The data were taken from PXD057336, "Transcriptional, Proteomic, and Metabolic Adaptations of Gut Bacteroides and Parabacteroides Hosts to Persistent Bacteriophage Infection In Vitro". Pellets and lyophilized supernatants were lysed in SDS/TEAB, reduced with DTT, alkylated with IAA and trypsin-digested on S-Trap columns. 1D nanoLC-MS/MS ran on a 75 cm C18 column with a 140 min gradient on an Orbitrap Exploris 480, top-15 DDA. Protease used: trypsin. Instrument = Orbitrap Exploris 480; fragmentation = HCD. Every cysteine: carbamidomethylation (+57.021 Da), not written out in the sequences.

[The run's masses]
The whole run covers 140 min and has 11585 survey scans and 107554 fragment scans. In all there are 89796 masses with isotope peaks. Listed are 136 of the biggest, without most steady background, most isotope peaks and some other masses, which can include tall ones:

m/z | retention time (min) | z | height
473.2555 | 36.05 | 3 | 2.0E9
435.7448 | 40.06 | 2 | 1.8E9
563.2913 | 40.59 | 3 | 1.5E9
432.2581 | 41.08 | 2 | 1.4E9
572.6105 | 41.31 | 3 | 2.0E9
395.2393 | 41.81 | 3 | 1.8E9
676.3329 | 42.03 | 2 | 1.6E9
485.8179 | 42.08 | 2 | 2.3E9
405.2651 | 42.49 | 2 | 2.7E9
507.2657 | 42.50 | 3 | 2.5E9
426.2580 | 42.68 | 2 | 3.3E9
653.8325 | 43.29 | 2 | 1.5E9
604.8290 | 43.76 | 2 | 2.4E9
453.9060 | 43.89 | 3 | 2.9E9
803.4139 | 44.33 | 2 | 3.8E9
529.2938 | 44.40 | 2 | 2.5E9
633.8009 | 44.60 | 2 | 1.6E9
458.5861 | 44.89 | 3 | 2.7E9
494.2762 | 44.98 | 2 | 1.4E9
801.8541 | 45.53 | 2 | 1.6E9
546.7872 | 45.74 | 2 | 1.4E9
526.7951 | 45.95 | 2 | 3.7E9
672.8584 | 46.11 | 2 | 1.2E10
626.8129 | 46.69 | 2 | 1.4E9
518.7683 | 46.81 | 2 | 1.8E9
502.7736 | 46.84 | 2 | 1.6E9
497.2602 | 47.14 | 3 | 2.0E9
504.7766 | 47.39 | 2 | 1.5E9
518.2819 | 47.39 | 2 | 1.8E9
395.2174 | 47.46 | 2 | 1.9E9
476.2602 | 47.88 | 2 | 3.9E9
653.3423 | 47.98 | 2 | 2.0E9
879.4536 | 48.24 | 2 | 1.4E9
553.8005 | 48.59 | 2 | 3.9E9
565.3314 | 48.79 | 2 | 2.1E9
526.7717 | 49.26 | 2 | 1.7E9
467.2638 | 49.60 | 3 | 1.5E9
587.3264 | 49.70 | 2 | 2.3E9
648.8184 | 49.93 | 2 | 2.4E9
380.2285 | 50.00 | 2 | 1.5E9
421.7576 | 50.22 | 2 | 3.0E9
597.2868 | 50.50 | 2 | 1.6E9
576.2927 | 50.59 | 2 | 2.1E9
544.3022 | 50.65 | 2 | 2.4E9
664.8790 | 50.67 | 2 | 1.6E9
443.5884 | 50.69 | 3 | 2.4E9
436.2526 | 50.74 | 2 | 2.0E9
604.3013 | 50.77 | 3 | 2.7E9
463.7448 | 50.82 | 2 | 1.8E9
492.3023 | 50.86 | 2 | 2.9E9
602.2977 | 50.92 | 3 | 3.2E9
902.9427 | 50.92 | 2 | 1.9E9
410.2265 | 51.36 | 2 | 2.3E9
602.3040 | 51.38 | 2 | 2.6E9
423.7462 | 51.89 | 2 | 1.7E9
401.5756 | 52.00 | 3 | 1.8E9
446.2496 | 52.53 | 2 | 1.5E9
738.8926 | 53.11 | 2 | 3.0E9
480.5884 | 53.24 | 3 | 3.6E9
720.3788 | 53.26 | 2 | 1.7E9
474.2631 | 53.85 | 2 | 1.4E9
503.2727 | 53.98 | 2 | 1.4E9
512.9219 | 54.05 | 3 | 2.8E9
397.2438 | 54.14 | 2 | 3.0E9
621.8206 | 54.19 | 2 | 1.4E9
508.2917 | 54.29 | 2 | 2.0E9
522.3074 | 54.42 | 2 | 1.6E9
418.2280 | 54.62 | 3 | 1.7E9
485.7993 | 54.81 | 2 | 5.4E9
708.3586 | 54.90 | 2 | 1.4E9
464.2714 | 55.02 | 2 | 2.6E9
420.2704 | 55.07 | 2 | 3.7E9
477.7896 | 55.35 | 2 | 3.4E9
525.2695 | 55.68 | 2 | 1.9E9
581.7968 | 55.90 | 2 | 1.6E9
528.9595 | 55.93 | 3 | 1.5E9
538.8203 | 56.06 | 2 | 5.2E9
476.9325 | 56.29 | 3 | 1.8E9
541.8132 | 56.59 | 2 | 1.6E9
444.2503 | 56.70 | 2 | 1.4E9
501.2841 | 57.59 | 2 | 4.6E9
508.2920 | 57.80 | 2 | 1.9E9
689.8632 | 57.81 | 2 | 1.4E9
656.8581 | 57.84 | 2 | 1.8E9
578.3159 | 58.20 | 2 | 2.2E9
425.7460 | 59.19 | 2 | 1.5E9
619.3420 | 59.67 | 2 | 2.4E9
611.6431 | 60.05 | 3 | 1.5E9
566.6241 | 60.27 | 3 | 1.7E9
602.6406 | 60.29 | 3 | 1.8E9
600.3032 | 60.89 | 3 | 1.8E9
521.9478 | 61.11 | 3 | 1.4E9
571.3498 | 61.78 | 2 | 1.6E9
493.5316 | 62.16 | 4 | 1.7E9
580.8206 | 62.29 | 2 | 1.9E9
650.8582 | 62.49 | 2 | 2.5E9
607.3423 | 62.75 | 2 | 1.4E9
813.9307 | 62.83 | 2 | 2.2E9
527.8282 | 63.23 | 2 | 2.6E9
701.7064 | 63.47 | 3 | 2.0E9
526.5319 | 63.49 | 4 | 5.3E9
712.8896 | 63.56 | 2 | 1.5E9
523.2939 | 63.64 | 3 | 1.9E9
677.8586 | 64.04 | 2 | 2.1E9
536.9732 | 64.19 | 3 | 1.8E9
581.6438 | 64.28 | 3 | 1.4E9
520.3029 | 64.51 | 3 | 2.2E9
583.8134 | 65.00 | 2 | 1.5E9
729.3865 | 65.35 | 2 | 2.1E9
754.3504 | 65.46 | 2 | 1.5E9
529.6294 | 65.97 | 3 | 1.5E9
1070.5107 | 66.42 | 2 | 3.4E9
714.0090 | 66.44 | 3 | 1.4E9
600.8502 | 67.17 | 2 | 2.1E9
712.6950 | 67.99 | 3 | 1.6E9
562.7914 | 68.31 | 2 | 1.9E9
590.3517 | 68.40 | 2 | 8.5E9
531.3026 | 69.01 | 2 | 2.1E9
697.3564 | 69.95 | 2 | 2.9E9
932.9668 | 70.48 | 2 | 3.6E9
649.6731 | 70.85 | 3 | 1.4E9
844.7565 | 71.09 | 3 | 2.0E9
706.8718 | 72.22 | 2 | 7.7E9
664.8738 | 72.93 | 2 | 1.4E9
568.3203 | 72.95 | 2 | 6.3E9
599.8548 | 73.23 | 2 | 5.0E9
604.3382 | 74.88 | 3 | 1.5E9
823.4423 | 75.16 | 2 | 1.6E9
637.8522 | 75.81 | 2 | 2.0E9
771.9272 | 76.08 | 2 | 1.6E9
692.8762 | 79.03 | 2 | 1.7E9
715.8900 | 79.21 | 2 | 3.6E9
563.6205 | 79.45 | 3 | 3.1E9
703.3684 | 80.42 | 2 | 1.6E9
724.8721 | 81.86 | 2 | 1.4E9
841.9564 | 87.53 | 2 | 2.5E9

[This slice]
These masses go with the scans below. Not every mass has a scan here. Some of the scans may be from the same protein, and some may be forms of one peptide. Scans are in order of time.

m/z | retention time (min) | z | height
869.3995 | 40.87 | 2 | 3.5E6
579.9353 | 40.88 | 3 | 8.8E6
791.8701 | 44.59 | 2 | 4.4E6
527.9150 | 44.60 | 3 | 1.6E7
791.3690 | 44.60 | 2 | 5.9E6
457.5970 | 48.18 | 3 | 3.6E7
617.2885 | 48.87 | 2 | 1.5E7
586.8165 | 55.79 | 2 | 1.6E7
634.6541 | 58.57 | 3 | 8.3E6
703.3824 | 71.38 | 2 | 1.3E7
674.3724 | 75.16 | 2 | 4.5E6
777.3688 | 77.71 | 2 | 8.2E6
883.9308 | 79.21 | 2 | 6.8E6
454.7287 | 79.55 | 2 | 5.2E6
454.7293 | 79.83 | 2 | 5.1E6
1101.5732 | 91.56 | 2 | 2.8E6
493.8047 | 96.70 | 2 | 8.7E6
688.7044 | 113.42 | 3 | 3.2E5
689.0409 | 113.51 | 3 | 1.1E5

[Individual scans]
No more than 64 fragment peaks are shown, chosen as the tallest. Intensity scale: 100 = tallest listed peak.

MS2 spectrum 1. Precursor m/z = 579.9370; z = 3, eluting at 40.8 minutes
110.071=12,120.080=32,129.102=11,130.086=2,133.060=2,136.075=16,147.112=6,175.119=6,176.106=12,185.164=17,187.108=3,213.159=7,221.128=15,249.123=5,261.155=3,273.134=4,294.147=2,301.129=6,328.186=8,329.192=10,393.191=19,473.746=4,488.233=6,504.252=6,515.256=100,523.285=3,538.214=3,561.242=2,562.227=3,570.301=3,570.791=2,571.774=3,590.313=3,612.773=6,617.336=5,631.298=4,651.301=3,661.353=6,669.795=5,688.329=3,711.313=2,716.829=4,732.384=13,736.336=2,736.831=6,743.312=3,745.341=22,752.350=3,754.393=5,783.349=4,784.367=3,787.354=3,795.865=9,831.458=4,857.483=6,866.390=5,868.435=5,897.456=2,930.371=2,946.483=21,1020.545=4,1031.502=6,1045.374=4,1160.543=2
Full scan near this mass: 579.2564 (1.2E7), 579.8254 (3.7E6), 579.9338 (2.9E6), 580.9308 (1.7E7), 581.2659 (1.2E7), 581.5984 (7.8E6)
Peak assignments: 175.12 y1 +R | 504.25 y5 | 617.34 y6 +L | 754.39 y7 +H | 868.44 y8 +N | 1031.50 y9 +Y | 1160.54 y10 +E | 631.30 y11++ +T | 716.83 y13++ +GN | 745.34 y14++ +G | 795.87 y15++ +T | 249.12 b2 +FT | 571.77 y10-H2O++ | 736.34 y14-H2O++ | 736.83 y14-NH3++ | 787.35 y15-NH3++ | 221.13 a2 | 110.07 Imm-H | 120.08 Imm-F | 136.08 Imm-Y
Putative peptide: FTGGNTEYNHLSNGAR
Certainty: 0.99
Protein: Metallophosphatase (DWZ32_04045, A0AB37MFD4, Bacteroides intestinalis)
Another precursor seems to contribute: LVDVAAAEKDK (2+), giving 147.11 y1 | 213.16 b2 | 328.19 b3 | 590.31 y5 | 661.35 y6 | 732.38 y7 | 831.46 y8 | 946.48 y9

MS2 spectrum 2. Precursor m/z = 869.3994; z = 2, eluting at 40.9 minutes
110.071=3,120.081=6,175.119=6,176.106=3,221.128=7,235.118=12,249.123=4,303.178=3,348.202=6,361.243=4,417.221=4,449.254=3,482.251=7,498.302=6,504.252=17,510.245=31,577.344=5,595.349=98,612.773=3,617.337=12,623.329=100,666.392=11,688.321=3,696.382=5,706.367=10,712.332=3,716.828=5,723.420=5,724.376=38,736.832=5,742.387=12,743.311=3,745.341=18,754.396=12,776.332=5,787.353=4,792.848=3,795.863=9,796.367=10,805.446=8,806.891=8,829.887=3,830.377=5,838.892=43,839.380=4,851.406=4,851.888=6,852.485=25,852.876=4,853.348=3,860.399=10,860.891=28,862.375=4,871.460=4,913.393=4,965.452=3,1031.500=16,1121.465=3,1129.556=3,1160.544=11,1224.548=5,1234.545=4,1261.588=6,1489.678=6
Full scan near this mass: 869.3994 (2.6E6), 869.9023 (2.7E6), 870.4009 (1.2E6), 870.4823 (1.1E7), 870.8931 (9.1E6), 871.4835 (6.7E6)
The same neutral mass as scan 1, at another charge and at about the same time. Shared peaks include scan 1's y5, y6, y7, y9, y10, y13++, y14++ and y15++.
Peak assignments: 175.12 y1 +R | 303.18 y3 +GA | 417.22 y4 +N | 504.25 y5 +S | 617.34 y6 +L | 754.40 y7 +H | 1031.50 y9 +YN | 1160.54 y10 +E | 1261.59 y11 +T | 688.32 y12++ +N | 716.83 y13++ +G | 1489.68 y14 +G | 745.34 y14++ | 795.86 y15++ +T | 249.12 b2 +FT | 1121.47 b10 | 1234.55 b11 +L | 851.41 y8-NH3 | 736.83 y14-NH3++ | 787.35 y15-NH3++ | 221.13 a2 | 860.40 prec-H2O++ | 860.89 prec-NH3++ | 110.07 Imm-H | 120.08 Imm-F | 796.37 y15++ iso1
Putative peptide: FTGGNTEYNHLSNGAR
Certainty: 0.99
Protein: Metallophosphatase (DWZ32_04045, A0AB37MFD4, Bacteroides intestinalis)

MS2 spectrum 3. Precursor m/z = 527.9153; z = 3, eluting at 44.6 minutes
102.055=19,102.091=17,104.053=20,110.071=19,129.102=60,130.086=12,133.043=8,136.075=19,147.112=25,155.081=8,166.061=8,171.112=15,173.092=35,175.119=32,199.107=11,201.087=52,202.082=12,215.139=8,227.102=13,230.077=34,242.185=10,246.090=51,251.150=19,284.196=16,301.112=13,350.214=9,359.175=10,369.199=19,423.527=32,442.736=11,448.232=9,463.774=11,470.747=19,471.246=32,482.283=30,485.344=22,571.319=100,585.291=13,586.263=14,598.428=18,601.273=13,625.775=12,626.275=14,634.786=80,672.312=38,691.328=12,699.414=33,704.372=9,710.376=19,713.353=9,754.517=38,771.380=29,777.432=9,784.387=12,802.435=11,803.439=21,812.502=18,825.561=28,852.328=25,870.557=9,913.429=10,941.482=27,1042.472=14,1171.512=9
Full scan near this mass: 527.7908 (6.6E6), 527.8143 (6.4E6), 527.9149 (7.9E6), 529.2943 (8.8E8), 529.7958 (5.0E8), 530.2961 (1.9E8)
Peak assignments: 175.12 y1 +R | 448.23 y3 +CI | 585.29 y4 +H | 713.35 y5 +Q | 784.39 y6 +A | 913.43 y7 +E | 1042.47 y8 +E | 1171.51 y9 +E | 586.26 y9++ | 634.79 y10++ +P | 423.53 y10+++ | 691.33 y11++ +L | 201.09 b2 +AE | 625.78 y10-H2O++ | 626.28 y10-NH3++ | 173.09 a2 | 102.06 Imm-E | 110.07 Imm-H | 133.04 Imm-C(cam)
Putative peptide: AELPEEEAQHCIR
Certainty: 0.99
Protein: Ribosomal RNA small subunit methyltransferase E (rsmE, A0A6N2WQ11, Bacteroides intestinalis)
Another precursor seems to contribute: NDAGVLPLKK (2+), giving 147.11 y1 | 230.08 b2 | 301.11 b3 | 485.34 y4 | 598.43 y5 | 754.52 y7

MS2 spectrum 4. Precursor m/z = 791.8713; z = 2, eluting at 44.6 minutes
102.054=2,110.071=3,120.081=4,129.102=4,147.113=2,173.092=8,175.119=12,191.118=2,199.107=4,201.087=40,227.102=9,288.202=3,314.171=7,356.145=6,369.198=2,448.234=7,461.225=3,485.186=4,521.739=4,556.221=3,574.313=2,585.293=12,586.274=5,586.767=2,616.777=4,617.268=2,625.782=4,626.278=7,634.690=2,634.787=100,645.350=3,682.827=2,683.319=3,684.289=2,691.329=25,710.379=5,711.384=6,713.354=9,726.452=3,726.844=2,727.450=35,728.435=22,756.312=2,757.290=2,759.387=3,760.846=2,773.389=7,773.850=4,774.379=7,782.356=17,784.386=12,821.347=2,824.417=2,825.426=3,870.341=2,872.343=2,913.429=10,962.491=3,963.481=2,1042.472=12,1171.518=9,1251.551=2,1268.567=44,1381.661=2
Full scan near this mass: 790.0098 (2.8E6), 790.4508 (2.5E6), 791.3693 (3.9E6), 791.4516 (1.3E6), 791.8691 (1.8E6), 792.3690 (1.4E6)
Peak assignments: 175.12 y1 +R | 288.20 y2 +I | 448.23 y3 +C | 585.29 y4 +H | 713.35 y5 +Q | 784.39 y6 +A | 913.43 y7 +E | 1042.47 y8 +E | 521.74 y8++ | 1171.52 y9 +E | 1268.57 y10 +P | 634.79 y10++ | 1381.66 y11 +L | 691.33 y11++ | 201.09 b2 +AE | 314.17 b3 +L | 1251.55 y10-NH3 | 625.78 y10-H2O++ | 626.28 y10-NH3++ | 173.09 a2 | 782.36 prec-H2O++ | 199.11 internal PE-CO | 227.10 internal PE | 356.15 internal PEE | 485.19 internal PEEE | 556.22 internal PEEEA | 102.05 Imm-E | 110.07 Imm-H
Putative peptide: AELPEEEAQHCIR as its M+1 isotope
Certainty: 0.99
Protein: Ribosomal RNA small subunit methyltransferase E (rsmE, A0A6N2WQ11, Bacteroides intestinalis)

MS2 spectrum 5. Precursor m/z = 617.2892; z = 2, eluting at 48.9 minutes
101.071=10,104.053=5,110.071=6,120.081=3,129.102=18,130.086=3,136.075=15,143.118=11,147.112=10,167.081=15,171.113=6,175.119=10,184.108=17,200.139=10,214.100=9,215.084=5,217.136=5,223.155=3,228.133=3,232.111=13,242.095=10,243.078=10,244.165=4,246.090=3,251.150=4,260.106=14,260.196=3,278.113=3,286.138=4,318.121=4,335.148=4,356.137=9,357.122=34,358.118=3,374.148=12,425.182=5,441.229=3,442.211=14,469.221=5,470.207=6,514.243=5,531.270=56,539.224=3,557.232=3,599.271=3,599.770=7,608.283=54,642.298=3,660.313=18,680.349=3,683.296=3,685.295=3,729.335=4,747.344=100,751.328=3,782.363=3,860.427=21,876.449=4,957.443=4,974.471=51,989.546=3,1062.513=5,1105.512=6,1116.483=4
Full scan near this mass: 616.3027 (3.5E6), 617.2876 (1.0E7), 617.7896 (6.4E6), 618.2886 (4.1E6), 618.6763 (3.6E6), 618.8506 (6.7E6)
Peak assignments: 175.12 y1 +R | 335.15 y2 +C | 531.27 y4 +PV | 660.31 y5 +E | 747.34 y6 +S | 860.43 y7 +I | 974.47 y8 +N | 1105.51 y9 +M | 260.11 b2 +QM | 374.15 b3 +N | 318.12 y2-NH3 | 514.24 y4-NH3 | 642.30 y5-H2O | 729.34 y6-H2O | 957.44 y8-NH3 | 242.10 b2-H2O | 243.08 b2-NH3 | 356.14 b3-H2O | 357.12 b3-NH3 | 469.22 b4-H2O | 470.21 b4-NH3 | 557.23 b5-NH3 | 685.30 b6-H2O | 101.07 a1 | 232.11 a2 | 608.28 prec-H2O++ | 200.14 internal NI-CO | 228.13 internal NI | 246.09 internal MN | 104.05 Imm-M
Putative peptide: QMNISEPVCR
Certainty: 0.99
Protein: ATP-dependent RNA helicase RhlE (rhlE_2, A0A6N2XCW3, Bacteroides intestinalis)

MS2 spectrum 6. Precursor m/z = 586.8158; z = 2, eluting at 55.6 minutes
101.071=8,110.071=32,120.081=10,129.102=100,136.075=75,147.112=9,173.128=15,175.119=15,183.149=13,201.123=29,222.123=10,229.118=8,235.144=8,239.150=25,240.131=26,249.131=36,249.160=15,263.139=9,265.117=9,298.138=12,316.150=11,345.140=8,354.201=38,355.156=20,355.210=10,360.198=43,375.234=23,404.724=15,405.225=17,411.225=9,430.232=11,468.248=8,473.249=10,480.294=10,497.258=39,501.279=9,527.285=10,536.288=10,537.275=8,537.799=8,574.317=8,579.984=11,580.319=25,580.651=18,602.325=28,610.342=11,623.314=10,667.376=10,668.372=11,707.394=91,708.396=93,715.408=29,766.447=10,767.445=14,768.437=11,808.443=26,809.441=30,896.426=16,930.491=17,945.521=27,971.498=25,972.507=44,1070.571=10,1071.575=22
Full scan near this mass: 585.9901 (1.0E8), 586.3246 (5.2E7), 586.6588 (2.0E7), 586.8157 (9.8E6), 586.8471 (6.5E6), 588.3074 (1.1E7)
Peak assignments: 175.12 y1 +R | 501.28 y5 | 602.33 y6 +T | 715.41 y7 +L | 345.14 b4 | 101.07 a2
Putative peptide: AGTDILTATPGR
Certainty: 0.90
Protein: ATP-dependent RNA helicase RhlE (rhlE_2, A0A6N2XCW3, Bacteroides intestinalis)
Another precursor seems to contribute: QKDLSIVYTPLHGAGR (3+), giving 360.20 y4 | 497.26 y5 | 610.34 y6 | 707.39 y7 | 808.44 y8 | 971.50 y9 | 1070.57 y10

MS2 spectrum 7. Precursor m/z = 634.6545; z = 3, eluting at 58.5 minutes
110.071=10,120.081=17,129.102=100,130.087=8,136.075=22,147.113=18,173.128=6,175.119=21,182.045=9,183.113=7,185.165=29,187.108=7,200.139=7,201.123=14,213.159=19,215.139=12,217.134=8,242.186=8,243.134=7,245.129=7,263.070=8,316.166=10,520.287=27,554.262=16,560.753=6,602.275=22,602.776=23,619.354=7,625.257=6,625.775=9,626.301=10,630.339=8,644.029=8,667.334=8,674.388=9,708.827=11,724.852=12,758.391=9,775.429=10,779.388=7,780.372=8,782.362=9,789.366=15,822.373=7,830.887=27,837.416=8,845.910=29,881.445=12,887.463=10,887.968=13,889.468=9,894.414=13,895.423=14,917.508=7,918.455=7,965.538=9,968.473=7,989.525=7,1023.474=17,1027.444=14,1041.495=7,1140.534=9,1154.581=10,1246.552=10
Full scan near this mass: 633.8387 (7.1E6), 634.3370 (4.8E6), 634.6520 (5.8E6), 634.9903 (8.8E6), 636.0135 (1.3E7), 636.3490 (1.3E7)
Peak assignments: 147.11 y1 +K | 1246.55 y11 | 708.83 y13++ +AV | 782.36 y14++ +F | 830.89 y15++ +P | 554.26 y15+++ | 242.19 b2 +KL | 129.10 y1-H2O | 130.09 y1-NH3 | 187.11 y2-NH3 | 822.37 y15-NH3++ | 110.07 Imm-H | 120.08 Imm-F
Putative peptide: KLPFAVTFGNHDNEQGK
Certainty: 0.90
Protein: Metallophosphatase (DWZ32_04045, A0AB37MFD4, Bacteroides intestinalis)

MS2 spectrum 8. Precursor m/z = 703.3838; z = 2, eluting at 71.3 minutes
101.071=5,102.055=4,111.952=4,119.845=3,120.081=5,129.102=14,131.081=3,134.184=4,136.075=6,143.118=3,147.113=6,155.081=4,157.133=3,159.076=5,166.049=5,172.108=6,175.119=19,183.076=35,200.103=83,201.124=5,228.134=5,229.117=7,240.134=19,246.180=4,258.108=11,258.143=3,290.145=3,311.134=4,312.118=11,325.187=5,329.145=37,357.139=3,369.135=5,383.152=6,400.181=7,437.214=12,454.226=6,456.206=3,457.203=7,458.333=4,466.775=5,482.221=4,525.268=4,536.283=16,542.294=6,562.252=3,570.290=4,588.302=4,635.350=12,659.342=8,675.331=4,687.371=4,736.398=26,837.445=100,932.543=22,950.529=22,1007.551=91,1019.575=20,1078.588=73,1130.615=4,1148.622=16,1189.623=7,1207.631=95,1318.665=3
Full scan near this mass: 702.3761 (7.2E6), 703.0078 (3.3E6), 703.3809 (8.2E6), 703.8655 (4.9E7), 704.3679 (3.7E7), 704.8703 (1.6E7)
Peak assignments: 147.11 y1 +K | 246.18 y2 +V | 458.33 y4 +LV | 932.54 y8 | 466.78 y8++ | 1019.58 y9 +S | 1148.62 y10 +E | 159.08 b2 +GT | 258.14 b3 +V | 129.10 y1-H2O | 1130.62 y10-H2O | 240.13 b3-H2O | 456.21 b5-H2O | 131.08 a2 | 102.06 Imm-E | 136.08 Imm-Y
Putative peptide: GTVESPDYVLVVK
Certainty: 0.90
Protein: Metallophosphatase (DWZ32_04045, A0AB37MFD4, Bacteroides intestinalis)
Another precursor seems to contribute: AQEAGITTVVFDR (2+), giving 175.12 y1 | 200.10 b2 | 290.15 y2 | 329.15 b3 | 400.18 b4 | 437.21 y3 | 457.20 b5 | 536.28 y4 | 570.29 b6 | 635.35 y5 | 736.40 y6 | 837.45 y7 | 950.53 y8 | 1007.55 y9 | 1078.59 y10 | 1207.63 y11

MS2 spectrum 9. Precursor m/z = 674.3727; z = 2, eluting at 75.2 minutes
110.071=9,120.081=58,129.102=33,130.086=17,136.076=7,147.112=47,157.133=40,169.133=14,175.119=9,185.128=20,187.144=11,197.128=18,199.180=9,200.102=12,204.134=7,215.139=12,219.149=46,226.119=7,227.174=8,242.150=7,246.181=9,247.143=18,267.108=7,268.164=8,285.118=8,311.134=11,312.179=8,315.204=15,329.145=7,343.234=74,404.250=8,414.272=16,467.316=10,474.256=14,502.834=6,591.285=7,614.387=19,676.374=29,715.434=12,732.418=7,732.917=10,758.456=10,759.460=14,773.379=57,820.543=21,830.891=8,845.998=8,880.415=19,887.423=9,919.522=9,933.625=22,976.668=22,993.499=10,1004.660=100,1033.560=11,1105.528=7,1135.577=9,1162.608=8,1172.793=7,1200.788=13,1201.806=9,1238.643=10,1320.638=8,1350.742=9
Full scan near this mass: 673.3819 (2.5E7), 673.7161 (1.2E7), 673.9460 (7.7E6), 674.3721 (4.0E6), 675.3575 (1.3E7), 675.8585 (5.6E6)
Peak assignments: 147.11 y1 +K | 204.13 y2 +G | 404.25 y4 +SL | 614.39 y6 +PI | 715.43 y7 +T | 919.52 y9 +GF | 1033.56 y10 +N | 1162.61 y11 +E | 185.13 b2 +AI | 129.10 y1-H2O | 130.09 y1-NH3 | 157.13 a2 | 120.08 Imm-F
Putative peptide: AIENGFTPISLGK as its M+1 isotope
Certainty: 0.99
Protein: Ribosomal RNA small subunit methyltransferase E (rsmE, A0A6N2WQ11, Bacteroides intestinalis)

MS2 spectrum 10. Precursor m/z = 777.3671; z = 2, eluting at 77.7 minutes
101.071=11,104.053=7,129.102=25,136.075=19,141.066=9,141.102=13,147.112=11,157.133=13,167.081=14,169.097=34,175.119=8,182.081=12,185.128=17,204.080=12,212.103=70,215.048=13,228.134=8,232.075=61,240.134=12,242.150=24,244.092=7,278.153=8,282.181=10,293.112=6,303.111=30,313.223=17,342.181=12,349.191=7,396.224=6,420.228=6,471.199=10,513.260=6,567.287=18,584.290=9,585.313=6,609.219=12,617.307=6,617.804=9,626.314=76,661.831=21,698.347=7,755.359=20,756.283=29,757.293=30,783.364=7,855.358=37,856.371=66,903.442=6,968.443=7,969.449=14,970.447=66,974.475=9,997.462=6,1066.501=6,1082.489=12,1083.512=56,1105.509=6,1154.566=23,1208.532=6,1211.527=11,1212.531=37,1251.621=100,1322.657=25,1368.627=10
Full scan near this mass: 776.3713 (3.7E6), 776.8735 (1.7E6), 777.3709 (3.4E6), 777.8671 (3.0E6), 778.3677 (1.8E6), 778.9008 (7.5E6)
Peak assignments: 147.11 y1 +K | 278.15 y2 +M | 349.19 y3 +A | 420.23 y4 +A | 755.36 y7 +GMF | 970.45 y9 +NT | 1154.57 y11 +AI | 1251.62 y12 +P | 626.31 y12++ | 1322.66 y13 +A | 661.83 y13++ | 232.08 b2 +AC | 303.11 b3 +A | 471.20 b5 +PA | 584.29 b6 +I | 129.10 y1-H2O | 1066.50 y10-NH3 | 617.31 y12-H2O++ | 617.80 y12-NH3++ | 204.08 a2 | 141.10 internal AP-CO | 169.10 internal AP | 228.13 internal IN | 240.13 internal APA | 282.18 internal PAI | 396.22 internal PAIN | 104.05 Imm-M
Putative peptide: ACAPAINTGMFAAMK
Certainty: 0.99
Protein: Metallophosphatase (DWZ32_04045, A0AB37MFD4, Bacteroides intestinalis)
Another precursor seems to contribute: LAGVENIVFCCNR (2+), giving 175.12 y1 | 185.13 b2 | 242.15 b3 | 609.22 y4 | 855.36 y6 | 968.44 y7 | 1082.49 y8 | 1211.53 y9

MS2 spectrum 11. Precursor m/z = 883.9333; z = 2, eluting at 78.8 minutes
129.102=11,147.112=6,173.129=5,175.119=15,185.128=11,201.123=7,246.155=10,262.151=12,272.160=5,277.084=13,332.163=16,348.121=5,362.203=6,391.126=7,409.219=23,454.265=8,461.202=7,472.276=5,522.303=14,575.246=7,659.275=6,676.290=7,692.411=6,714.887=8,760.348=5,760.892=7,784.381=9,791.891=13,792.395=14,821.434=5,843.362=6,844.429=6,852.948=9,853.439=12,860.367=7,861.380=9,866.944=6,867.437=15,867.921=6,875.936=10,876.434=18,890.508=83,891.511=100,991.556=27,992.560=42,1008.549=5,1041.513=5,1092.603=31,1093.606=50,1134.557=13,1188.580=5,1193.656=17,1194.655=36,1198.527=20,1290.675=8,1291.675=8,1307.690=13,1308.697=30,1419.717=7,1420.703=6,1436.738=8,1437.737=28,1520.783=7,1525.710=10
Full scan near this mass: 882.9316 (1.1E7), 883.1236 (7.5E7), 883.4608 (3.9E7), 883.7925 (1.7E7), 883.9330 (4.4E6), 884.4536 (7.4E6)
Peak assignments: none made
Putative peptide: not identified
Several fragments fit a peptide of similar m/z: LAM[Oxidation]ENTTTPTGLIFSR (2+), giving 175.12 y1 | 185.13 b2 | 262.15 y2 | 332.16 b3 | 409.22 y3 | 522.30 y4 | 575.25 b5 | 692.41 y6 | 890.51 y8 | 991.56 y9 | 1092.60 y10 | 1193.66 y11 | 1307.69 y12 | 1436.74 y13

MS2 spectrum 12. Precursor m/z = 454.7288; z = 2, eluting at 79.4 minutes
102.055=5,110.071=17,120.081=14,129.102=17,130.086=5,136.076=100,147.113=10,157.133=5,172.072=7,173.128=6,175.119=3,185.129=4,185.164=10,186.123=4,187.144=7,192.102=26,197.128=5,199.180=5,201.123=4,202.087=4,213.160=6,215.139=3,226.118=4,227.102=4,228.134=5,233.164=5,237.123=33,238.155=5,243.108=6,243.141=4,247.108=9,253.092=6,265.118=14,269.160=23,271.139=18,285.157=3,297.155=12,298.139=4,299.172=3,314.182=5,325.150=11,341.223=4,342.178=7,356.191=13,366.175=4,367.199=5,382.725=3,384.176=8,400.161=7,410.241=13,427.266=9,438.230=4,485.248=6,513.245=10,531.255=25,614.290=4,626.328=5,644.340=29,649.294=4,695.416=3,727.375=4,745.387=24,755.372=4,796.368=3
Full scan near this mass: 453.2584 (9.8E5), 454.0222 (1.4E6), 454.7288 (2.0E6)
Peak assignments: 269.16 y2 +HL | 531.26 y4 +FD | 644.34 y5 +I | 745.39 y6 +T | 265.12 b2 +YT | 366.18 y3-H2O | 513.25 y4-H2O | 626.33 y5-H2O | 727.38 y6-H2O | 247.11 b2-H2O | 237.12 a2 | 187.14 internal TI-CO | 197.13 internal TI-H2O | 215.14 internal TI | 253.09 internal DH | 400.16 internal FDH | 110.07 Imm-H | 120.08 Imm-F | 136.08 Imm-Y
Putative peptide: YTIFDHL
Certainty: 0.90
Protein: Iron-containing alcohol dehydrogenase (DWZ95_03315, A0A415NEE5, Bacteroides intestinalis)

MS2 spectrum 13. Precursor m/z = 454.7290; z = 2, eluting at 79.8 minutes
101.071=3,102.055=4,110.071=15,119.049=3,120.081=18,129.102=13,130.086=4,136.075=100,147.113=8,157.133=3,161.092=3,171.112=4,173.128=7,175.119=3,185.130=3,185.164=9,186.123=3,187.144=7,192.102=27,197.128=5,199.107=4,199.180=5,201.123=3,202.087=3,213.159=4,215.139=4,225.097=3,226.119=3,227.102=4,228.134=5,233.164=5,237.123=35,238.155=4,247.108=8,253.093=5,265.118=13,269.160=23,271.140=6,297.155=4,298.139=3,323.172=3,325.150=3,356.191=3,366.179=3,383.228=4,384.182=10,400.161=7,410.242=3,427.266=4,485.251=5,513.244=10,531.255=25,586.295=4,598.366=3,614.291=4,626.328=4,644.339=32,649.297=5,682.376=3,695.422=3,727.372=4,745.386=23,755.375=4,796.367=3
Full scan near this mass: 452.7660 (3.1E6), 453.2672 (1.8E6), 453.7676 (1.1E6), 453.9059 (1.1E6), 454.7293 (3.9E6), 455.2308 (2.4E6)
The same precursor as scan 12 and at about the same time. The peaks in common include scan 12's b2, y2, y4, y5 and y6.
Peak assignments: 269.16 y2 +HL | 531.26 y4 +FD | 644.34 y5 +I | 745.39 y6 +T | 265.12 b2 +YT | 366.18 y3-H2O | 513.24 y4-H2O | 626.33 y5-H2O | 727.37 y6-H2O | 247.11 b2-H2O | 237.12 a2 | 187.14 internal TI-CO | 197.13 internal TI-H2O | 215.14 internal TI | 225.10 internal DH-CO | 253.09 internal DH | 400.16 internal FDH | 110.07 Imm-H | 120.08 Imm-F | 136.08 Imm-Y
Putative peptide: YTIFDHL
Certainty: 0.99
Protein: Iron-containing alcohol dehydrogenase (DWZ95_03315, A0A415NEE5, Bacteroides intestinalis)

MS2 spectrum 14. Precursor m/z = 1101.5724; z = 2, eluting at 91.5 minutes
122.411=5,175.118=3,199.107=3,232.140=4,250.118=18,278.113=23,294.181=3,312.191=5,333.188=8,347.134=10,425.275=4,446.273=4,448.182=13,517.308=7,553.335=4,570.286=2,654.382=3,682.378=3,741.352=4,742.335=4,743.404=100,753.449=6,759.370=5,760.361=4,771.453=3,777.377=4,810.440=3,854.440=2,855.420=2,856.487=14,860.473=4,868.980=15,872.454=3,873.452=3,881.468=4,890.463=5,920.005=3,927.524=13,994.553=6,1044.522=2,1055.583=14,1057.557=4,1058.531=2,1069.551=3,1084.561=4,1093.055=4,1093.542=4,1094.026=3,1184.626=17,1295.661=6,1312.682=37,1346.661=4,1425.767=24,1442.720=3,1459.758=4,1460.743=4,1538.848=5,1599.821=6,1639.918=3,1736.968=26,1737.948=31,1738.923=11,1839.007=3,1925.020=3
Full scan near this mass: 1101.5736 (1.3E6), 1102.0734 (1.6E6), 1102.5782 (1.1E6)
Peak assignments: 175.12 y1 +R | 232.14 y2 +G | 333.19 y3 +T | 446.27 y4 +L | 517.31 y5 +A | 743.40 y7 +PE | 856.49 y8 +I | 927.52 y9 +A | 1055.58 y10 +Q | 1184.63 y11 +E | 1312.68 y12 +Q | 1425.77 y13 +I | 1538.85 y14 +L | 868.98 y16++ +PT | 1925.02 y18 +ST | 278.11 b2 +NY | 777.38 b7 | 890.46 b8 +I | 1346.66 b12 | 1295.66 y12-NH3 | 860.47 y16-NH3++ | 347.13 b3-H2O | 448.18 b4-H2O | 759.37 b7-H2O | 872.45 b8-H2O | 1442.72 b13-NH3 | 250.12 a2 | 1093.06 prec-NH3++ | 199.11 internal TP | 294.18 internal PTL-H2O | 312.19 internal PTL | 425.28 internal PTLI | 553.34 internal PTLIQ | 682.38 internal PTLIQE | 873.45 b8-H2O iso1
Putative peptide: NYSTPTLIQEQAIPEALTGR
Certainty: 0.99
Protein: ATP-dependent RNA helicase RhlE (rhlE_2, A0A6N2XCW3, Bacteroides intestinalis)

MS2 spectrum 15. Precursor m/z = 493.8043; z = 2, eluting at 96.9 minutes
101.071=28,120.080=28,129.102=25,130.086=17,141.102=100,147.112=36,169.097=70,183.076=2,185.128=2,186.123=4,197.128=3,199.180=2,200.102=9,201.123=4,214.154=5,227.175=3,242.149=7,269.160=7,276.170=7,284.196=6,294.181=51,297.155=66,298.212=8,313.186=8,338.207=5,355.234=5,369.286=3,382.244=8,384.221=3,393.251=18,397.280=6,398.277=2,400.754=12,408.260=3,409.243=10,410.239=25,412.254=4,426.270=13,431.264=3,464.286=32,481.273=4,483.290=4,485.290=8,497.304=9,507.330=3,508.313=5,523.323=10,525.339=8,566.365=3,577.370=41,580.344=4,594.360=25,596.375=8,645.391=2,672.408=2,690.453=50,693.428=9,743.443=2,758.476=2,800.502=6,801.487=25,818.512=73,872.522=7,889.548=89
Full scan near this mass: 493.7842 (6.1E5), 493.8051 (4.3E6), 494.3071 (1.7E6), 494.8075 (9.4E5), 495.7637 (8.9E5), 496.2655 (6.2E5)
Peak assignments: 147.11 y1 +K | 294.18 y2 +F | 242.15 b2 +LQ | 483.29 b4 +QI | 580.34 b5 +P | 693.43 b6 +L | 129.10 y1-H2O | 130.09 y1-NH3 | 276.17 y2-H2O | 214.15 a2 | 485.29 prec-NH3++ | 101.07 Imm-Q | 120.08 Imm-F
Putative peptide: LQQIPLFK
Certainty: 0.60
Protein: Immunity protein 19 (DW782_21660, A0A7K0HRR6, Parabacteroides distasonis), if the peptide is right

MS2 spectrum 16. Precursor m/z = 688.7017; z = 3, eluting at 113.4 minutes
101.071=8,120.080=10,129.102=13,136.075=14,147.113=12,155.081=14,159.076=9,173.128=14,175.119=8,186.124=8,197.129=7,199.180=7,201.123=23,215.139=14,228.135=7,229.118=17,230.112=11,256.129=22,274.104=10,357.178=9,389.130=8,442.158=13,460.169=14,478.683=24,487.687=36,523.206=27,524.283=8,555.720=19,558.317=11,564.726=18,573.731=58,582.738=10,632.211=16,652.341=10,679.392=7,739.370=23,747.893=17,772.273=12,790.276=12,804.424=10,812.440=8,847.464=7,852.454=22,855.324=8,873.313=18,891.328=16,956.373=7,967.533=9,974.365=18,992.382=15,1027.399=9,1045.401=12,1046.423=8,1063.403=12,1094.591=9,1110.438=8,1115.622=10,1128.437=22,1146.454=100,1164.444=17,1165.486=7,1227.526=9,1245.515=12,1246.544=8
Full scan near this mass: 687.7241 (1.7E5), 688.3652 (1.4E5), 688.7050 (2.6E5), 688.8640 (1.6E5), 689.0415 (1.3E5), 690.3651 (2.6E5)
Peak assignments: 175.12 y1 +R | 524.28 y4 +SVY | 652.34 y5 +Q | 739.37 y6 +S | 852.45 y7 +I | 1094.59 y9 +EI | 229.12 b2 +VE | 201.12 a2 | 101.07 Imm-Q | 136.08 Imm-Y
Putative peptide: VEVTPASSVVEIISQSVYR as its M+1 isotope
Certainty: 0.90
Protein: ATP-dependent RNA helicase RhlE (rhlE_2, A0A6N2XCW3, Bacteroides intestinalis)

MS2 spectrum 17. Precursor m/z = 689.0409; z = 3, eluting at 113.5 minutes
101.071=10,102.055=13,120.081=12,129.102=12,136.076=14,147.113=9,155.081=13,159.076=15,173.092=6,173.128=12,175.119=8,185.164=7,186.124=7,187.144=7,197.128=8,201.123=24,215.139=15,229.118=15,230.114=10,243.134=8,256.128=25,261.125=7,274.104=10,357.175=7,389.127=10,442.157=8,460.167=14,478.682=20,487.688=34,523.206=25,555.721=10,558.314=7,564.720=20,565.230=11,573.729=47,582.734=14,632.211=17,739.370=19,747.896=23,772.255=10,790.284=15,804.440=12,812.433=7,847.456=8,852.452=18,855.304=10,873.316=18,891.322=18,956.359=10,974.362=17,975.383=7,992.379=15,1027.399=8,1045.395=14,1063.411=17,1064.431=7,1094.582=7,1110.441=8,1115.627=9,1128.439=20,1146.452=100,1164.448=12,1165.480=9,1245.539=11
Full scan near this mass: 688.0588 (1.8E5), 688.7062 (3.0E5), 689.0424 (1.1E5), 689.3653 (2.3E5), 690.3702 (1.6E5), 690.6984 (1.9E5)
Peak assignments: 175.12 y1 +R | 739.37 y6 | 852.45 y7 +I | 1094.58 y9 +EI | 229.12 b2 +VE | 201.12 a2 | 101.07 Imm-Q | 102.06 Imm-E | 136.08 Imm-Y
Putative peptide: VEVTPASSVVEIISQSVYR as its M+2 isotope
Certainty: 0.85
Protein: ATP-dependent RNA helicase RhlE (rhlE_2, A0A6N2XCW3, Bacteroides intestinalis)

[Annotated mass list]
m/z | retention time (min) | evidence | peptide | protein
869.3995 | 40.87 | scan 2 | FTGGNTEYNHLSNGAR | Metallophosphatase (A0AB37MFD4)
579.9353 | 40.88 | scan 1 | FTGGNTEYNHLSNGAR | Metallophosphatase (A0AB37MFD4)
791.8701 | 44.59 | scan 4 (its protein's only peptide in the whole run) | AELPEEEAQHCIR as its M+1 isotope | rsmE (rests on one peptide)
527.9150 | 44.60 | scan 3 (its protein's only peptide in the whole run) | AELPEEEAQHCIR | rsmE (rests on one peptide)
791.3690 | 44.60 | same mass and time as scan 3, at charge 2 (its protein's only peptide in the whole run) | AELPEEEAQHCIR | rsmE (rests on one peptide)
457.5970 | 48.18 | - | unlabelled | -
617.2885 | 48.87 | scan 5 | QMNISEPVCR | ATP-dependent RNA helicase RhlE (A0A6N2XCW3)
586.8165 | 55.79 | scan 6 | AGTDILTATPGR | ATP-dependent RNA helicase RhlE (A0A6N2XCW3)
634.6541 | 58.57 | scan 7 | KLPFAVTFGNHDNEQGK | Metallophosphatase (A0AB37MFD4)
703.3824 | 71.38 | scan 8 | GTVESPDYVLVVK | Metallophosphatase (A0AB37MFD4)
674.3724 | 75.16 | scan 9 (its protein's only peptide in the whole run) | AIENGFTPISLGK as its M+1 isotope | rsmE (rests on one peptide)
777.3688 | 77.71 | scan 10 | ACAPAINTGMFAAMK | Metallophosphatase (A0AB37MFD4)
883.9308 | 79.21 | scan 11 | unlabelled | -
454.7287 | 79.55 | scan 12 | YTIFDHL | Iron-containing alcohol dehydrogenase (A0A415NEE5)
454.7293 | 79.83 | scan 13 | YTIFDHL | Iron-containing alcohol dehydrogenase (A0A415NEE5)
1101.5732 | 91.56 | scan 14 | NYSTPTLIQEQAIPEALTGR | ATP-dependent RNA helicase RhlE (A0A6N2XCW3)
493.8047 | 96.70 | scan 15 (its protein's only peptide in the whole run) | LQQIPLFK (uncertain) | Immunity protein 19 (A0A7K0HRR6), if the peptide is right (rests on one peptide)
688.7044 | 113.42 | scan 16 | VEVTPASSVVEIISQSVYR as its M+1 isotope | ATP-dependent RNA helicase RhlE (A0A6N2XCW3)
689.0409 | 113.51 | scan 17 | VEVTPASSVVEIISQSVYR as its M+2 isotope | ATP-dependent RNA helicase RhlE (A0A6N2XCW3)

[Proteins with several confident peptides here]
- Scans 1, 2, 7, 8 and 10: 4 peptides of Metallophosphatase (DWZ32_04045, A0AB37MFD4, Bacteroides intestinalis). These scans cover residues 96-112, 133-145, 232-246 and 278-293 of its 338 residues.
- Scans 3, 4 and 9: 2 peptides of Ribosomal RNA small subunit methyltransferase E (rsmE, A0A6N2WQ11, Bacteroides intestinalis). These scans cover residues 13-25 and 199-211 of its 232 residues.
- Scans 5, 6, 14, 16 and 17: 4 peptides of ATP-dependent RNA helicase RhlE (rhlE_2, A0A6N2XCW3, Bacteroides intestinalis). These scans cover residues 5-14, 20-39, 126-137 and 210-228 of its 481 residues.